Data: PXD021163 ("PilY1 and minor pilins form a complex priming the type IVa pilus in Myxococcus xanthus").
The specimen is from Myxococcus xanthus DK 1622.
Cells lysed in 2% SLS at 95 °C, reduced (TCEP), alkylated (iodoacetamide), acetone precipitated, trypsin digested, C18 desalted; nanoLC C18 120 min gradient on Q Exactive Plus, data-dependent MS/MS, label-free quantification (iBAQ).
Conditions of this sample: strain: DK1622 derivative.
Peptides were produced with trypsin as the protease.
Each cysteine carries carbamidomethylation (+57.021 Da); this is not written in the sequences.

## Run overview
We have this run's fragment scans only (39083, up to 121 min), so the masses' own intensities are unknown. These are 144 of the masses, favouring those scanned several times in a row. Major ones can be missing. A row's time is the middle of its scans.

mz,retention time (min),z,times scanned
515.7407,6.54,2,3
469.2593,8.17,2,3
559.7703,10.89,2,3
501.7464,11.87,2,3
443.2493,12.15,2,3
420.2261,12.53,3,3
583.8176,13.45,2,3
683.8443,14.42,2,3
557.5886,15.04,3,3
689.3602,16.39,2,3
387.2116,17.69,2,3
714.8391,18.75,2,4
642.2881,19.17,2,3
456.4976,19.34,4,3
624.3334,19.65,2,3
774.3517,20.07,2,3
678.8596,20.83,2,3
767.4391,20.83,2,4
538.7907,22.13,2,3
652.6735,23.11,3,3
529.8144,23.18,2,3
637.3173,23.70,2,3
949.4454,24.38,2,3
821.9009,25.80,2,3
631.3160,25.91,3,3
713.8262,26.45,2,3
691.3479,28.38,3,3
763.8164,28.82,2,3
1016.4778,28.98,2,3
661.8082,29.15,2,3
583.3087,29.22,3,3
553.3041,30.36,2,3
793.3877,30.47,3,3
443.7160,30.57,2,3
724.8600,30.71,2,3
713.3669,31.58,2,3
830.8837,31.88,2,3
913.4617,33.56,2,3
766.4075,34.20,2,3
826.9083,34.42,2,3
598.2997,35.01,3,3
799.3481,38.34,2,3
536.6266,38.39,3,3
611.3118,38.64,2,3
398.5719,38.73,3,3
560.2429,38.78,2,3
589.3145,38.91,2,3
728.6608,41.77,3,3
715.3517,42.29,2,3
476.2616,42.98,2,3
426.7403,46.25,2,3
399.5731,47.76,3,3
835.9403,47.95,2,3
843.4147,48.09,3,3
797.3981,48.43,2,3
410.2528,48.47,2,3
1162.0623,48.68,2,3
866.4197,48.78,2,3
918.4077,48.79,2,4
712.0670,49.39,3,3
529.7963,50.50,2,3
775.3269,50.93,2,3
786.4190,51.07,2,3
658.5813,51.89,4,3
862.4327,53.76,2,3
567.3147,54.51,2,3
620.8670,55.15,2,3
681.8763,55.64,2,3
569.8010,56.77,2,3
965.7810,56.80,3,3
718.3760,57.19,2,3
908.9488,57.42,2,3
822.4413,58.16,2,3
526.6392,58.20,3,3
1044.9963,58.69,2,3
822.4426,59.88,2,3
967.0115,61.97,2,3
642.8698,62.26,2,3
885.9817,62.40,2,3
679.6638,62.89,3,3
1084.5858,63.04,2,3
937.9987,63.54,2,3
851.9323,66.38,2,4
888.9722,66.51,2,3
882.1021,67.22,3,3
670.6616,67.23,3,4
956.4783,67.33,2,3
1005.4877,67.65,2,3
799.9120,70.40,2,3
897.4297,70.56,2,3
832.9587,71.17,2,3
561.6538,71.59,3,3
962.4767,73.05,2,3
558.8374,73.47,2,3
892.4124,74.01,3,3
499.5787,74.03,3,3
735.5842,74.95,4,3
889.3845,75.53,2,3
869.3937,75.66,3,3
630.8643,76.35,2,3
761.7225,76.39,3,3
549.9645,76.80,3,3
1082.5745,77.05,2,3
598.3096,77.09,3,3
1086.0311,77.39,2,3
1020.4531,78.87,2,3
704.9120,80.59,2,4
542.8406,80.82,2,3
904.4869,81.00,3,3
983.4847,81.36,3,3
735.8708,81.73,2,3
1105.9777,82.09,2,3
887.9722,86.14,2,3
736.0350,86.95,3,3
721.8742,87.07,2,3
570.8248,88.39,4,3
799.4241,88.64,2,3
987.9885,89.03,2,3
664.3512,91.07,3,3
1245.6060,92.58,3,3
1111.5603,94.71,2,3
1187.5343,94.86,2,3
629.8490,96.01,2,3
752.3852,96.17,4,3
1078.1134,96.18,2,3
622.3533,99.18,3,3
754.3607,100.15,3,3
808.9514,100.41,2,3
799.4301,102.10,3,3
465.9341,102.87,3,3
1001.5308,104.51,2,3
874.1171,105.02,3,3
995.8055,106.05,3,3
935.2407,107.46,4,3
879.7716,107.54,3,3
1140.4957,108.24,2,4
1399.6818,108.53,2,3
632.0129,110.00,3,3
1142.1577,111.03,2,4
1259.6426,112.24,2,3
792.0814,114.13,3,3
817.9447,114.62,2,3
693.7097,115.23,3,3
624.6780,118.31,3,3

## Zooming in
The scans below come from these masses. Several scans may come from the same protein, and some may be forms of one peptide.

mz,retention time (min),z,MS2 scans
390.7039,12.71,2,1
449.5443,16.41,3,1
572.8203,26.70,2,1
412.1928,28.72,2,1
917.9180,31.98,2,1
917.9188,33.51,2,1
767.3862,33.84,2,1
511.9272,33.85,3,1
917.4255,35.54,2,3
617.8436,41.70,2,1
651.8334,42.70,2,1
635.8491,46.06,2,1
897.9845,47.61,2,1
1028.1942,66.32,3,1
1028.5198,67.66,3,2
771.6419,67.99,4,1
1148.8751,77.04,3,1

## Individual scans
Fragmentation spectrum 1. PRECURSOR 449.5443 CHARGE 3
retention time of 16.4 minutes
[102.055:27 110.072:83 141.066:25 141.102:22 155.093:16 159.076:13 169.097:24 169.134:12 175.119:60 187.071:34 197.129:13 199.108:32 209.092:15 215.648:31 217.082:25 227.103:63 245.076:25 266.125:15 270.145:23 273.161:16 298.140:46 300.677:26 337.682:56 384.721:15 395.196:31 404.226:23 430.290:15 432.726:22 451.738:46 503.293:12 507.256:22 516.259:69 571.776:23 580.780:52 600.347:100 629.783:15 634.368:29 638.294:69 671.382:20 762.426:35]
Peptide call: EGIQASDADVDAR (weak); or WEPMREEDVR (very weak)
Protein: Trigger factor (tig, Q1DAT1), if the peptide is right
Labelled peaks (top candidate): y(1) 175.119 | y(11)^2 580.780 | b(2) 187.071 | a(1) 102.055 | y(11)-18^2 571.776 | a(2) 159.076

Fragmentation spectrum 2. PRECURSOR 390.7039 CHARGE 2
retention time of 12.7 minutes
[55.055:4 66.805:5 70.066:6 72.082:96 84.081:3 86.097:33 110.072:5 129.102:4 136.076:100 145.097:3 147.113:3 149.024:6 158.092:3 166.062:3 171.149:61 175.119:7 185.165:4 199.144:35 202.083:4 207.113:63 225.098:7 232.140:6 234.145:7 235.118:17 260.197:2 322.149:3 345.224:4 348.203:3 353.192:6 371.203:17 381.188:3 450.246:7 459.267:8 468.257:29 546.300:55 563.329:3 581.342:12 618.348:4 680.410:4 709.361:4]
Peptide call: AYSNLGR (very strong)
Protein: Trigger factor (tig, Q1DAT1)
Labelled peaks: imm(Y) 136.076 | a(2) 207.113 | y(5) 546.300 | imm(L/I) 86.097 | y(4) 459.267 | y(1) 175.119 | y(2) 232.140 | y(3) 345.224 | internal-SN 202.083 | y(6) 709.361 | y(1)-17 158.092
Probable co-eluting peptide: VVIPHSK [z=2] - y(1) 147.113 | b(2) 199.144 | y(2) 234.145 | y(3) 371.203 | y(4) 468.257 | y(5) 581.342 | y(6) 680.410

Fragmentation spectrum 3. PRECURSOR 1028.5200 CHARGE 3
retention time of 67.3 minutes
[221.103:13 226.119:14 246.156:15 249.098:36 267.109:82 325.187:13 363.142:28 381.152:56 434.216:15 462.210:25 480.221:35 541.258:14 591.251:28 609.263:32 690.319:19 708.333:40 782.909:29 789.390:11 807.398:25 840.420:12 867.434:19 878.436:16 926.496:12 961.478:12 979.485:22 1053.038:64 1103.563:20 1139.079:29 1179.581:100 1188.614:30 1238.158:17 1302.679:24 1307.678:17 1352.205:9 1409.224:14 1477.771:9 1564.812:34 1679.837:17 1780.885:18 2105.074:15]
Peptide call: EHNVEVVATPQVTN(+0.98)SGLKPNTPFTFEAR (very strong)
Protein: Trigger factor (tig, Q1DAT1)
Labelled peaks: y(10) 1179.581 | b(2) 267.109 | y(19)^2 1053.038 | b(3) 381.152 | b(6) 708.333 | b(2)-18 249.098 | b(4) 480.221 | y(14) 1564.812 | b(5) 609.263 | y(22)^2 1188.614 | y(14)^2 782.909 | y(21)^2 1139.079 | b(3)-18 363.142 | b(5)-18 591.251 | b(4)-18 462.210 | b(7) 807.398 | y(24)^2 1302.679 | b(9) 979.485 | y(20)^2 1103.563 | b(6)-18 690.319 | y(7) 867.434 | y(16) 1780.885 | y(23)^2 1238.158 | y(11) 1307.678 | y(15) 1679.837 | b(8) 878.436 | y(2) 246.156 | y(19) 2105.074 | y(26)^2 1409.224 | internal-PQ 226.119 | internal-PQVTN(+0.98) 541.258 | internal-PQV 325.187 | b(9)-18 961.478 | y(15)^2 840.420 | b(7)-18 789.390 | y(25)^2 1352.205 | y(13) 1477.771

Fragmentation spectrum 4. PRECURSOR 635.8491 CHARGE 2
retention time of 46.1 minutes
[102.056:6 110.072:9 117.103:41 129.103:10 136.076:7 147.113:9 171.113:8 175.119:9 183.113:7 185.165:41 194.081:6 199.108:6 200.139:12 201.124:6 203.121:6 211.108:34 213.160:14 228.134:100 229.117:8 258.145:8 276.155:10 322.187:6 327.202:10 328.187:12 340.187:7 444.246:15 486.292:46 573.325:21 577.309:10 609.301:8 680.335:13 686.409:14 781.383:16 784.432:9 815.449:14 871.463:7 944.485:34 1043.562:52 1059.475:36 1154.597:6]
Peptide call: VQVEELSPIEK (very strong)
Protein: Trigger factor (tig, Q1DAT1)
Labelled peaks: b(2) 228.134 | y(9) 1043.562 | y(4) 486.292 | b(2)-17 211.108 | y(8) 944.485 | y(5) 573.325 | y(6) 686.409 | y(7) 815.449 | a(2) 200.139 | b(3) 327.202 | y(10)-18^2 577.309 | y(2) 276.155 | y(1)-18 129.103 | y(1) 147.113 | y(2)-18 258.145 | internal-VE 229.117 | internal-PIE 340.187 | internal-LS-18 183.113 | y(10)-17 1154.597 | imm(E) 102.056 | internal-LS 201.124

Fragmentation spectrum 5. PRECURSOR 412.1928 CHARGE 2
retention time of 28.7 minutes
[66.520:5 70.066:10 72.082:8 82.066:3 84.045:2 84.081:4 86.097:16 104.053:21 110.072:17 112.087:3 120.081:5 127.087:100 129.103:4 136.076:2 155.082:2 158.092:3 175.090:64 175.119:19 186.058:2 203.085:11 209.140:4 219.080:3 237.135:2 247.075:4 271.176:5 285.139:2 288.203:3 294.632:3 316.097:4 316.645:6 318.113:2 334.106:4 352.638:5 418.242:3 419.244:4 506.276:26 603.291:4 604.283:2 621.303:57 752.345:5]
Peptide call: AMDSMLR (very strong)
Protein: Trigger factor (tig, Q1DAT1)
Labelled peaks: a(2) 175.090 | y(5) 621.303 | y(4) 506.276 | imm(M) 104.053 | y(1) 175.119 | imm(L/I) 86.097 | b(2) 203.085 | y(6) 752.345 | y(2)-17 271.176 | internal-MD 247.075 | y(3) 419.244 | y(5)-18 603.291 | internal-MDS-18 316.097 | internal-MDS 334.106 | y(2) 288.203 | internal-SM 219.080 | y(1)-17 158.092 | imm(R-17) 112.087 | b(3) 318.113

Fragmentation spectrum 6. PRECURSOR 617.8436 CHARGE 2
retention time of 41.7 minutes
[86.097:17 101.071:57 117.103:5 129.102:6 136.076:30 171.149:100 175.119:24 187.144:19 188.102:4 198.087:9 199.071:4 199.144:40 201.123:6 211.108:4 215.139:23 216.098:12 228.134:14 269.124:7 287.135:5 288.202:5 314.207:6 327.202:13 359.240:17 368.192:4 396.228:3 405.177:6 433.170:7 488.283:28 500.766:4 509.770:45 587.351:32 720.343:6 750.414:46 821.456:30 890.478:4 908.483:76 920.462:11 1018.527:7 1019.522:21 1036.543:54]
Peptide call: VVQSAYVEAIR (very strong)
Protein: Trigger factor (tig, Q1DAT1)
Labelled peaks: a(2) 171.149 | y(8) 908.483 | imm(Q) 101.071 | y(9) 1036.543 | y(6) 750.414 | y(9)-18^2 509.770 | b(2) 199.144 | y(5) 587.351 | imm(Y) 136.076 | y(7) 821.456 | y(4) 488.283 | y(1) 175.119 | y(9)-17 1019.522 | y(3) 359.240 | imm(L/I) 86.097 | internal-VQ 228.134 | b(3) 327.202 | internal-QS 216.098 | internal-QS-18 198.087 | internal-QSA-18 269.124 | y(9)-18 1018.527 | internal-QSA 287.135 | y(2) 288.202 | internal-QS-28 188.102 | y(8)-18 890.478 | b(4)-18 396.228

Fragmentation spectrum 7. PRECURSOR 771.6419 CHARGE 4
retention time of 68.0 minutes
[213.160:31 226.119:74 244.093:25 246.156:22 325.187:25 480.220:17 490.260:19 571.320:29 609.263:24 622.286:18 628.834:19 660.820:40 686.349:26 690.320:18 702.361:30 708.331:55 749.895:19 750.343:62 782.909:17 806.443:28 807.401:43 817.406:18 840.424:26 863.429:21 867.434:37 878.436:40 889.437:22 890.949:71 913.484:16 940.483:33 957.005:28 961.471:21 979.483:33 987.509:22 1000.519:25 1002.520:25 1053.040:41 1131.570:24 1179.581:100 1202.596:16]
Same neutral mass as scan 3, at another charge. Recurring here: that scan's b(8), b(9), y(2), y(7), y(10), y(14)^2, y(15)^2 and y(19)^2.
Peptide call: EHNVEVVATPQVTN(+0.98)SGLKPNTPFTFEAR (strong)
Protein: Trigger factor (tig, Q1DAT1)
Labelled peaks: y(10) 1179.581 | internal-PQ 226.119 | y(16)^2 890.949 | b(6) 708.331 | b(7) 807.401 | y(19)^2 1053.040 | b(8) 878.436 | y(7) 867.434 | b(9) 979.483 | y(17)^2 940.483 | y(19)^3 702.361 | y(15)^2 840.424 | internal-PQV 325.187 | b(5) 609.263 | y(2) 246.156 | b(9)-18 961.471 | b(6)-18 690.320 | internal-PFTFE 622.286 | b(4) 480.220 | y(14)^2 782.909

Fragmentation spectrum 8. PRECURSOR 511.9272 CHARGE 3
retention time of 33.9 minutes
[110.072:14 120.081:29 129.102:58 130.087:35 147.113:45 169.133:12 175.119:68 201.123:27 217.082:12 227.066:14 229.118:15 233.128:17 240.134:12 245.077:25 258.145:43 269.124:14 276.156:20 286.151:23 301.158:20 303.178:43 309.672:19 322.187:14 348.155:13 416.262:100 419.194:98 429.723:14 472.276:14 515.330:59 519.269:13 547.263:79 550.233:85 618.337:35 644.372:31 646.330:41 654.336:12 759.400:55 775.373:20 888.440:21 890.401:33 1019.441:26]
Peptide call: FRDQVEDEVIQR (very strong)
Protein: Trigger factor (tig, Q1DAT1)
Labelled peaks: y(3) 416.262 | b(4) 547.263 | y(1) 175.119 | y(4) 515.330 | y(6) 759.400 | y(2) 303.178 | b(5) 646.330 | a(5) 618.337 | b(7) 890.401 | y(5) 644.372 | imm(F) 120.081 | internal-VE-28 201.123 | b(8) 1019.441 | internal-ED 245.077 | y(2)-17 286.151 | y(7) 888.440 | b(6) 775.373 | internal-VE 229.118 | internal-ED-18 227.066 | a(4) 519.269 | internal-ED-28 217.082

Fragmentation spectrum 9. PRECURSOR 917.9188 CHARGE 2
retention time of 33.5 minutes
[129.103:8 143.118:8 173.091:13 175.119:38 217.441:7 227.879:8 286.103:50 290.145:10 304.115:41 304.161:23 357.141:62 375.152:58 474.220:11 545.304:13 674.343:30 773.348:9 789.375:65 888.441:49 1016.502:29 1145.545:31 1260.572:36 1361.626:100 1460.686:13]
Peptide call: SDTAVTDEQVN(+0.98)EQLER (very strong)
Protein: Trigger factor (tig, Q1DAT1)
Labelled peaks: y(11) 1361.626 | y(6) 789.375 | b(4)-18 357.141 | b(4) 375.152 | b(3)-18 286.103 | y(7) 888.441 | b(3) 304.115 | y(1) 175.119 | y(10) 1260.572 | y(9) 1145.545 | y(5) 674.343 | y(8) 1016.502 | y(2) 304.161 | internal-TA 173.091 | y(4) 545.304 | y(12) 1460.686 | b(5) 474.220

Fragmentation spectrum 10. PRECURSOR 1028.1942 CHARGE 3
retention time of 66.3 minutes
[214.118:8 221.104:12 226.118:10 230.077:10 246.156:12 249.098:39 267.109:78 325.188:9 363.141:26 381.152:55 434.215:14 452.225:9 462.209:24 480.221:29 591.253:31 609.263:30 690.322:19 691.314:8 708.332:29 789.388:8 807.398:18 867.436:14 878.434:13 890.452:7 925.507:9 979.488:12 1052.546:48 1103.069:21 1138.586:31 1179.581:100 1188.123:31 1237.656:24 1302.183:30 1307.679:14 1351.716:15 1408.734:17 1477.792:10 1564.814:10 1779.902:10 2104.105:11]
Relative to scan 3, the neutral mass is about 0.98 Da lighter. The peaks in common include that scan's b(8), b(9), y(2), y(7), y(10), y(11), y(13) and y(14). Moved by the same mass, divided by the ion's charge: that scan's y(16) to 1779.902, y(19)^2 to 1052.546, y(20)^2 to 1103.069, y(21)^2 to 1138.586, y(22)^2 to 1188.123.
Peptide call: EHNVEVVATPQVTNSGLKPNTPFTFEAR (very strong)
Protein: Trigger factor (tig, Q1DAT1)
Labelled peaks: y(10) 1179.581 | b(2) 267.109 | b(3) 381.152 | y(19)^2 1052.546 | b(2)-18 249.098 | y(21)^2 1138.586 | b(5)-18 591.253 | y(22)^2 1188.123 | y(24)^2 1302.183 | b(5) 609.263 | b(6) 708.332 | b(4) 480.221 | b(3)-18 363.141 | b(4)-18 462.209 | y(23)^2 1237.656 | y(20)^2 1103.069 | b(6)-18 690.322 | b(7) 807.398 | y(26)^2 1408.734 | y(25)^2 1351.716 | y(7) 867.436 | y(11) 1307.679 | b(8) 878.434 | b(9) 979.488 | y(2) 246.156 | y(16) 1779.902 | y(13) 1477.792 | y(14) 1564.814 | internal-PQ 226.118 | internal-PQV 325.188 | a(4) 452.225 | b(7)-18 789.388 | internal-NV 214.118 | y(16)^2 890.452

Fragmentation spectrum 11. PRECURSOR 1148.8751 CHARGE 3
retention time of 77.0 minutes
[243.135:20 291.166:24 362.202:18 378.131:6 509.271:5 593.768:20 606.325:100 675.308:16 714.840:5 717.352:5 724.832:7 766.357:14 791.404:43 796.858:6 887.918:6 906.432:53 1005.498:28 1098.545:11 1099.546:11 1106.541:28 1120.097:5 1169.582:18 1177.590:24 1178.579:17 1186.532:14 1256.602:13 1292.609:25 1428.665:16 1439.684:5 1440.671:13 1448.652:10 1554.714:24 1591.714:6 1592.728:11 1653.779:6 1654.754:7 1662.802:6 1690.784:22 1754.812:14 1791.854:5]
Peptide call: LEPVTDRDTAASGDYVTVDFDATVDGQPFAGSK (very strong)
Protein: Trigger factor (tig, Q1DAT1)
Labelled peaks: y(6) 606.325 | y(9) 906.432 | y(8) 791.404 | y(11) 1106.541 | y(10) 1005.498 | y(13) 1292.609 | y(3) 291.166 | y(12) 1177.590 | y(15) 1554.714 | b(16) 1690.784 | b(2) 243.135 | b(11) 1169.582 | y(4) 362.202 | b(14) 1428.665 | y(17) 1754.812 | b(12) 1256.602 | y(31)-18^2 1592.728 | b(10)+i 1099.546 | b(10) 1098.545 | b(17)-17^2 887.918 | y(16) 1653.779 | a(16) 1662.802 | b(15) 1591.714 | internal-DFD 378.131 | y(14) 1439.684 | b(17) 1791.854 | y(7)-17 717.352 | b(14)^2 714.840 | y(5) 509.271

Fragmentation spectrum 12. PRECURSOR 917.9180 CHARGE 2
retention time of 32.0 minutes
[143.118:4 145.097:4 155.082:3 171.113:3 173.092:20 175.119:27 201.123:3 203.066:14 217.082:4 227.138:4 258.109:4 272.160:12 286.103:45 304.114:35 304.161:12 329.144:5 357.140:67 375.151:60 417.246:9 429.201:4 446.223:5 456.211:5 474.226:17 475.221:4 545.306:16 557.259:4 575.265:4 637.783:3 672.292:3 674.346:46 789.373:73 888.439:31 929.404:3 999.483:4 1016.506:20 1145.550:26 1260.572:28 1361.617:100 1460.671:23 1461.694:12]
The same precursor as scan 9, but 2 min earlier. The peaks in common include scan 9's y(5), y(6), y(7), y(8), y(9), y(10), y(11) and y(12).
Peptide call: SDTAVTDEQVN(+0.98)EQLER (very strong)
Protein: Trigger factor (tig, Q1DAT1)
Labelled peaks: y(11) 1361.617 | y(6) 789.373 | b(4)-18 357.140 | b(4) 375.151 | y(5) 674.346 | b(3)-18 286.103 | b(3) 304.114 | y(7) 888.439 | y(10) 1260.572 | y(1) 175.119 | y(9) 1145.550 | y(12) 1460.671 | y(8) 1016.506 | internal-TA 173.092 | y(4) 545.306 | b(2) 203.066 | internal-TAV 272.160 | y(2) 304.161 | y(3) 417.246 | b(5)-18 456.211 | y(8)-17 999.483 | internal-TA-28 145.097 | internal-DT 217.082 | internal-AV-28 143.118 | b(6)-18 557.259 | b(6) 575.265 | internal-EQ 258.109 | internal-VT 201.123 | internal-TA-18 155.082 | internal-AV 171.113

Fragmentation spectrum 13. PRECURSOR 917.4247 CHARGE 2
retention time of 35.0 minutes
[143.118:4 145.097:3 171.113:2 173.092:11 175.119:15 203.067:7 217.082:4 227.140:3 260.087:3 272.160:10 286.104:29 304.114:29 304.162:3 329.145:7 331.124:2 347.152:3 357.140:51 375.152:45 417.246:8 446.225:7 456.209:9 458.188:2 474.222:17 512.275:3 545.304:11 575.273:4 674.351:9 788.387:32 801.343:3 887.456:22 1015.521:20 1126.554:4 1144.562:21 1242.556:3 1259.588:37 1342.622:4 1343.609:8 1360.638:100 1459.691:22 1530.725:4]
Compared with scan 12, the neutral mass is about 0.99 Da lighter. The peaks in common include that scan's b(3), b(4), b(6), y(1), y(2), y(3), y(4) and y(5). Moved by the same mass: scan 12's y(6) to 788.387, y(7) to 887.456, y(8) to 1015.521, y(9) to 1144.562, y(10) to 1259.588.
Peptide call: SDTAVTDEQVNEQLER (very strong)
Protein: Trigger factor (tig, Q1DAT1)
Labelled peaks: y(11) 1360.638 | b(4)-18 357.140 | b(4) 375.152 | y(10) 1259.588 | y(6) 788.387 | b(3)-18 286.104 | b(3) 304.114 | y(12) 1459.691 | y(7) 887.456 | y(9) 1144.562 | y(8) 1015.521 | b(5) 474.222 | y(1) 175.119 | internal-TA 173.092 | y(4) 545.304 | internal-TAV 272.160 | b(5)-18 456.209 | y(5) 674.351 | y(11)-17 1343.609 | y(3) 417.246 | a(5) 446.225 | b(2) 203.067 | y(11)-18 1342.622 | internal-AV-28 143.118 | y(9)-18 1126.554 | b(6) 575.273 | internal-DT 217.082 | internal-TA-28 145.097 | y(2) 304.162 | y(10)-17 1242.556 | internal-AV 171.113

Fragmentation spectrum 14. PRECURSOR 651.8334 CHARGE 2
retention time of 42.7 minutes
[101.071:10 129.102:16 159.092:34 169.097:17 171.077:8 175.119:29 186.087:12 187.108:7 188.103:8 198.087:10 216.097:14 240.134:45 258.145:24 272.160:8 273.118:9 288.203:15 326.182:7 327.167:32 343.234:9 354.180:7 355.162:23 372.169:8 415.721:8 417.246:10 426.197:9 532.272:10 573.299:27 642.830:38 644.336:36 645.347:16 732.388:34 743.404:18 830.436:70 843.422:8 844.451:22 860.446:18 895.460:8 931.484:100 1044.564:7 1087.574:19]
Peptide call: QSGVAQSIDELR (strong)
Protein: Trigger factor (tig, Q1DAT1)
Labelled peaks: y(8) 931.484 | parent-18^2 642.830 | y(6) 732.388 | y(1) 175.119 | b(4)-17 355.162 | y(10) 1087.574 | y(7) 860.446 | y(2) 288.203 | b(2) 216.097 | y(4) 532.272 | a(1) 101.071 | b(2)-18 198.087 | y(3) 417.246 | b(3) 273.118 | b(5)-17 426.197 | a(2) 188.103 | y(7)-17 843.422 | b(4)-18 354.180

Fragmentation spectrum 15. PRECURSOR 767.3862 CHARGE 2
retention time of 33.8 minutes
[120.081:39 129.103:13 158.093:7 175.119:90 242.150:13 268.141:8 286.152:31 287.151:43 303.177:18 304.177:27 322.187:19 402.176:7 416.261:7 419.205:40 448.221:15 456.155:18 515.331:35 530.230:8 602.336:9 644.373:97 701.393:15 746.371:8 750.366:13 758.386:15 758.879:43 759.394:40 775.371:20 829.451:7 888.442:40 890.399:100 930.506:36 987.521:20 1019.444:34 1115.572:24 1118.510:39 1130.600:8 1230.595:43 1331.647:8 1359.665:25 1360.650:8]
The same neutral mass as scan 8, in a different charge state and at about the same time. Shared peaks include scan 8's b(8), y(1), y(2), y(3), y(4), y(5), y(6) and y(7).
Peptide call: FRDQVEDEVIQR (very strong)
Protein: Trigger factor (tig, Q1DAT1)
Labelled peaks: b(7) 890.399 | y(5) 644.373 | y(1) 175.119 | parent-17^2 758.879 | b(2)-17 287.151 | y(10) 1230.595 | y(7) 888.442 | b(3) 419.205 | y(6) 759.394 | b(9) 1118.510 | imm(F) 120.081 | y(4) 515.331 | b(8) 1019.444 | y(2)-17 286.152 | b(2) 304.177 | b(11) 1359.665 | y(9) 1115.572 | y(8) 987.521 | b(6) 775.371 | y(2) 303.177 | parent-18^2 758.386 | internal-IQ 242.150 | b(4)-17 530.230 | y(3) 416.261 | y(1)-17 158.093 | b(3)-17 402.176
Probable co-eluting peptide: EQM(+15.99)SLTQVQVAER [z=2] - y(6) 701.393 | y(7) 829.451 | y(8) 930.506 | b(12) 1360.650

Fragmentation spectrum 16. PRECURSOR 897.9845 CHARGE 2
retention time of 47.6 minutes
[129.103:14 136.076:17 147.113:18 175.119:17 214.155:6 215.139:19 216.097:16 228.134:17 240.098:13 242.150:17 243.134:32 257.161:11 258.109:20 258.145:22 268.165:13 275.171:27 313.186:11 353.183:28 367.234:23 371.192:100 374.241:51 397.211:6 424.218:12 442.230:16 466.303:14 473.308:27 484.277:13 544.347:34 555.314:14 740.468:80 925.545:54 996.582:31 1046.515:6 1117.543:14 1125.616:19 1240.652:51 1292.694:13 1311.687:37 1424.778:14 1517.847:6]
Peptide call: IEQLAN(+0.98)EAGQPVAVVQK (very strong)
Protein: Trigger factor (tig, Q1DAT1)
Labelled peaks: b(3) 371.192 | y(7) 740.468 | y(9) 925.545 | y(12) 1240.652 | y(3) 374.241 | y(13) 1311.687 | y(5) 544.347 | b(2) 243.134 | y(10) 996.582 | b(3)-18 353.183 | y(4) 473.308 | y(2) 275.171 | internal-PVAV 367.234 | y(2)-17 258.145 | internal-EQ 258.109 | a(2) 215.139 | y(11) 1125.616 | y(1) 147.113 | internal-VQ 228.134 | internal-QL 242.150 | internal-EQLA 442.230 | y(14) 1424.778 | y(1)-18 129.103 | b(5) 555.314 | internal-PVAVV 466.303 | b(4) 484.277 | internal-EQ-18 240.098 | internal-PVA 268.165 | y(2)-18 257.161 | internal-QLA 313.186 | internal-QL-28 214.155

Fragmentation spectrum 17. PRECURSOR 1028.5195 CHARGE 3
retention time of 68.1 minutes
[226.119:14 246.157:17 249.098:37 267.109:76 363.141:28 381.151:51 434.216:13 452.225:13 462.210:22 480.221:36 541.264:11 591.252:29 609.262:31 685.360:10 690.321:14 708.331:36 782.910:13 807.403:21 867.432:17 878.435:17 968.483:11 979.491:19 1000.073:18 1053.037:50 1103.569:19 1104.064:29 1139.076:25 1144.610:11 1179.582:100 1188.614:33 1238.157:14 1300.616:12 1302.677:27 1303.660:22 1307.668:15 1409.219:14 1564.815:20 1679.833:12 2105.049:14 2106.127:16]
Same precursor as scan 3. Shared peaks include scan 3's y(19), y(19)^2, y(20)^2, y(21)^2, y(22)^2, y(23)^2, y(24)^2 and y(26)^2.
Peptide call: EHNVEVVATPQVTN(+0.98)SGLKPNTPFTFEAR (very strong)
Protein: Trigger factor (tig, Q1DAT1)
Labelled peaks: y(10) 1179.582 | b(2) 267.109 | b(3) 381.151 | y(19)^2 1053.037 | b(2)-18 249.098 | b(6) 708.331 | b(4) 480.221 | y(22)^2 1188.614 | b(5) 609.262 | y(20)^2+i 1104.064 | b(5)-18 591.252 | b(3)-18 363.141 | y(24)^2 1302.677 | y(21)^2 1139.076 | b(4)-18 462.210 | b(12) 1303.660 | b(7) 807.403 | y(14) 1564.815 | y(20)^2 1103.569 | b(9) 979.491 | y(7) 867.432 | b(8) 878.435 | y(2) 246.157 | y(11) 1307.668 | b(6)-18 690.321 | y(19) 2105.049 | internal-PQ 226.119 | y(26)^2 1409.219 | y(23)^2 1238.157 | y(14)^2 782.910 | a(4) 452.225 | y(7)^2 434.216 | y(15) 1679.833 | internal-PQVTN(+0.98) 541.264 | y(8) 968.483

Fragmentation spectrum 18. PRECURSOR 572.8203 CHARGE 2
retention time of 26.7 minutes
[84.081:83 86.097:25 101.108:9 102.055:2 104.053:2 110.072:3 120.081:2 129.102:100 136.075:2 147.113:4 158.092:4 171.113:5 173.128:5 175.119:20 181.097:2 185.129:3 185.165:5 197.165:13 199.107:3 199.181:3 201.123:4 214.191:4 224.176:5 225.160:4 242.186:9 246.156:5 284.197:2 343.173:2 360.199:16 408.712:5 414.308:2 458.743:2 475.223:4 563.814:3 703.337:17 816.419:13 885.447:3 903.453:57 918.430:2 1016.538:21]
Peptide call: KLSIEVDNAR (very strong)
Protein: Trigger factor (tig, Q1DAT1)
Labelled peaks: imm(K-17) 84.081 | y(8) 903.453 | imm(L/I) 86.097 | y(9) 1016.538 | y(1) 175.119 | y(6) 703.337 | y(3) 360.199 | y(7) 816.419 | b(2) 242.186 | a(1) 101.108 | b(2)-18 224.176 | y(2) 246.156 | y(7)^2 408.712 | internal-LS-28 173.128 | internal-LS 201.123 | y(4) 475.223 | a(2) 214.191 | b(2)-17 225.160 | y(1)-17 158.092 | parent-18^2 563.814 | y(8)-18 885.447 | imm(E) 102.055 | y(3)-17 343.173

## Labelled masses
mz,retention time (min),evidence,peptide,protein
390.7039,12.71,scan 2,AYSNLGR,tig
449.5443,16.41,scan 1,EGIQASDADVDAR (only a guess),"tig, if the peptide is right"
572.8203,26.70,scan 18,KLSIEVDNAR,tig
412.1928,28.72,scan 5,AMDSMLR,tig
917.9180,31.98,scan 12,SDTAVTDEQVN(+0.98)EQLER,tig
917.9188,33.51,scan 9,SDTAVTDEQVN(+0.98)EQLER,tig
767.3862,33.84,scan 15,FRDQVEDEVIQR,tig
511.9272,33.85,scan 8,FRDQVEDEVIQR,tig
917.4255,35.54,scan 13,SDTAVTDEQVNEQLER,tig
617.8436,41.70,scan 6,VVQSAYVEAIR,tig
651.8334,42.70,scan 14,QSGVAQSIDELR,tig
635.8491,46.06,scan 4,VQVEELSPIEK,tig
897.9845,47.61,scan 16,IEQLAN(+0.98)EAGQPVAVVQK,tig
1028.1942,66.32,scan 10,EHNVEVVATPQVTNSGLKPNTPFTFEAR,tig
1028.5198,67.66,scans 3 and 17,EHNVEVVATPQVTN(+0.98)SGLKPNTPFTFEAR,tig
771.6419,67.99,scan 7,EHNVEVVATPQVTN(+0.98)SGLKPNTPFTFEAR,tig
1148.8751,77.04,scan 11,LEPVTDRDTAASGDYVTVDFDATVDGQPFAGSK,tig

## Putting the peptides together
- Scans 2, 3, 4, 5, 6, 7, 8, 9, 10, 11, 12, 13, 14, 15, 16, 17 and 18: 11 peptides of Trigger factor (tig, Q1DAT1). These scans cover residues 3-23, 31-37, 58-108, 128-143, 151-183, 257-268, 311-317 and 378-394 of its 425 residues. Scan 1 may belong here too.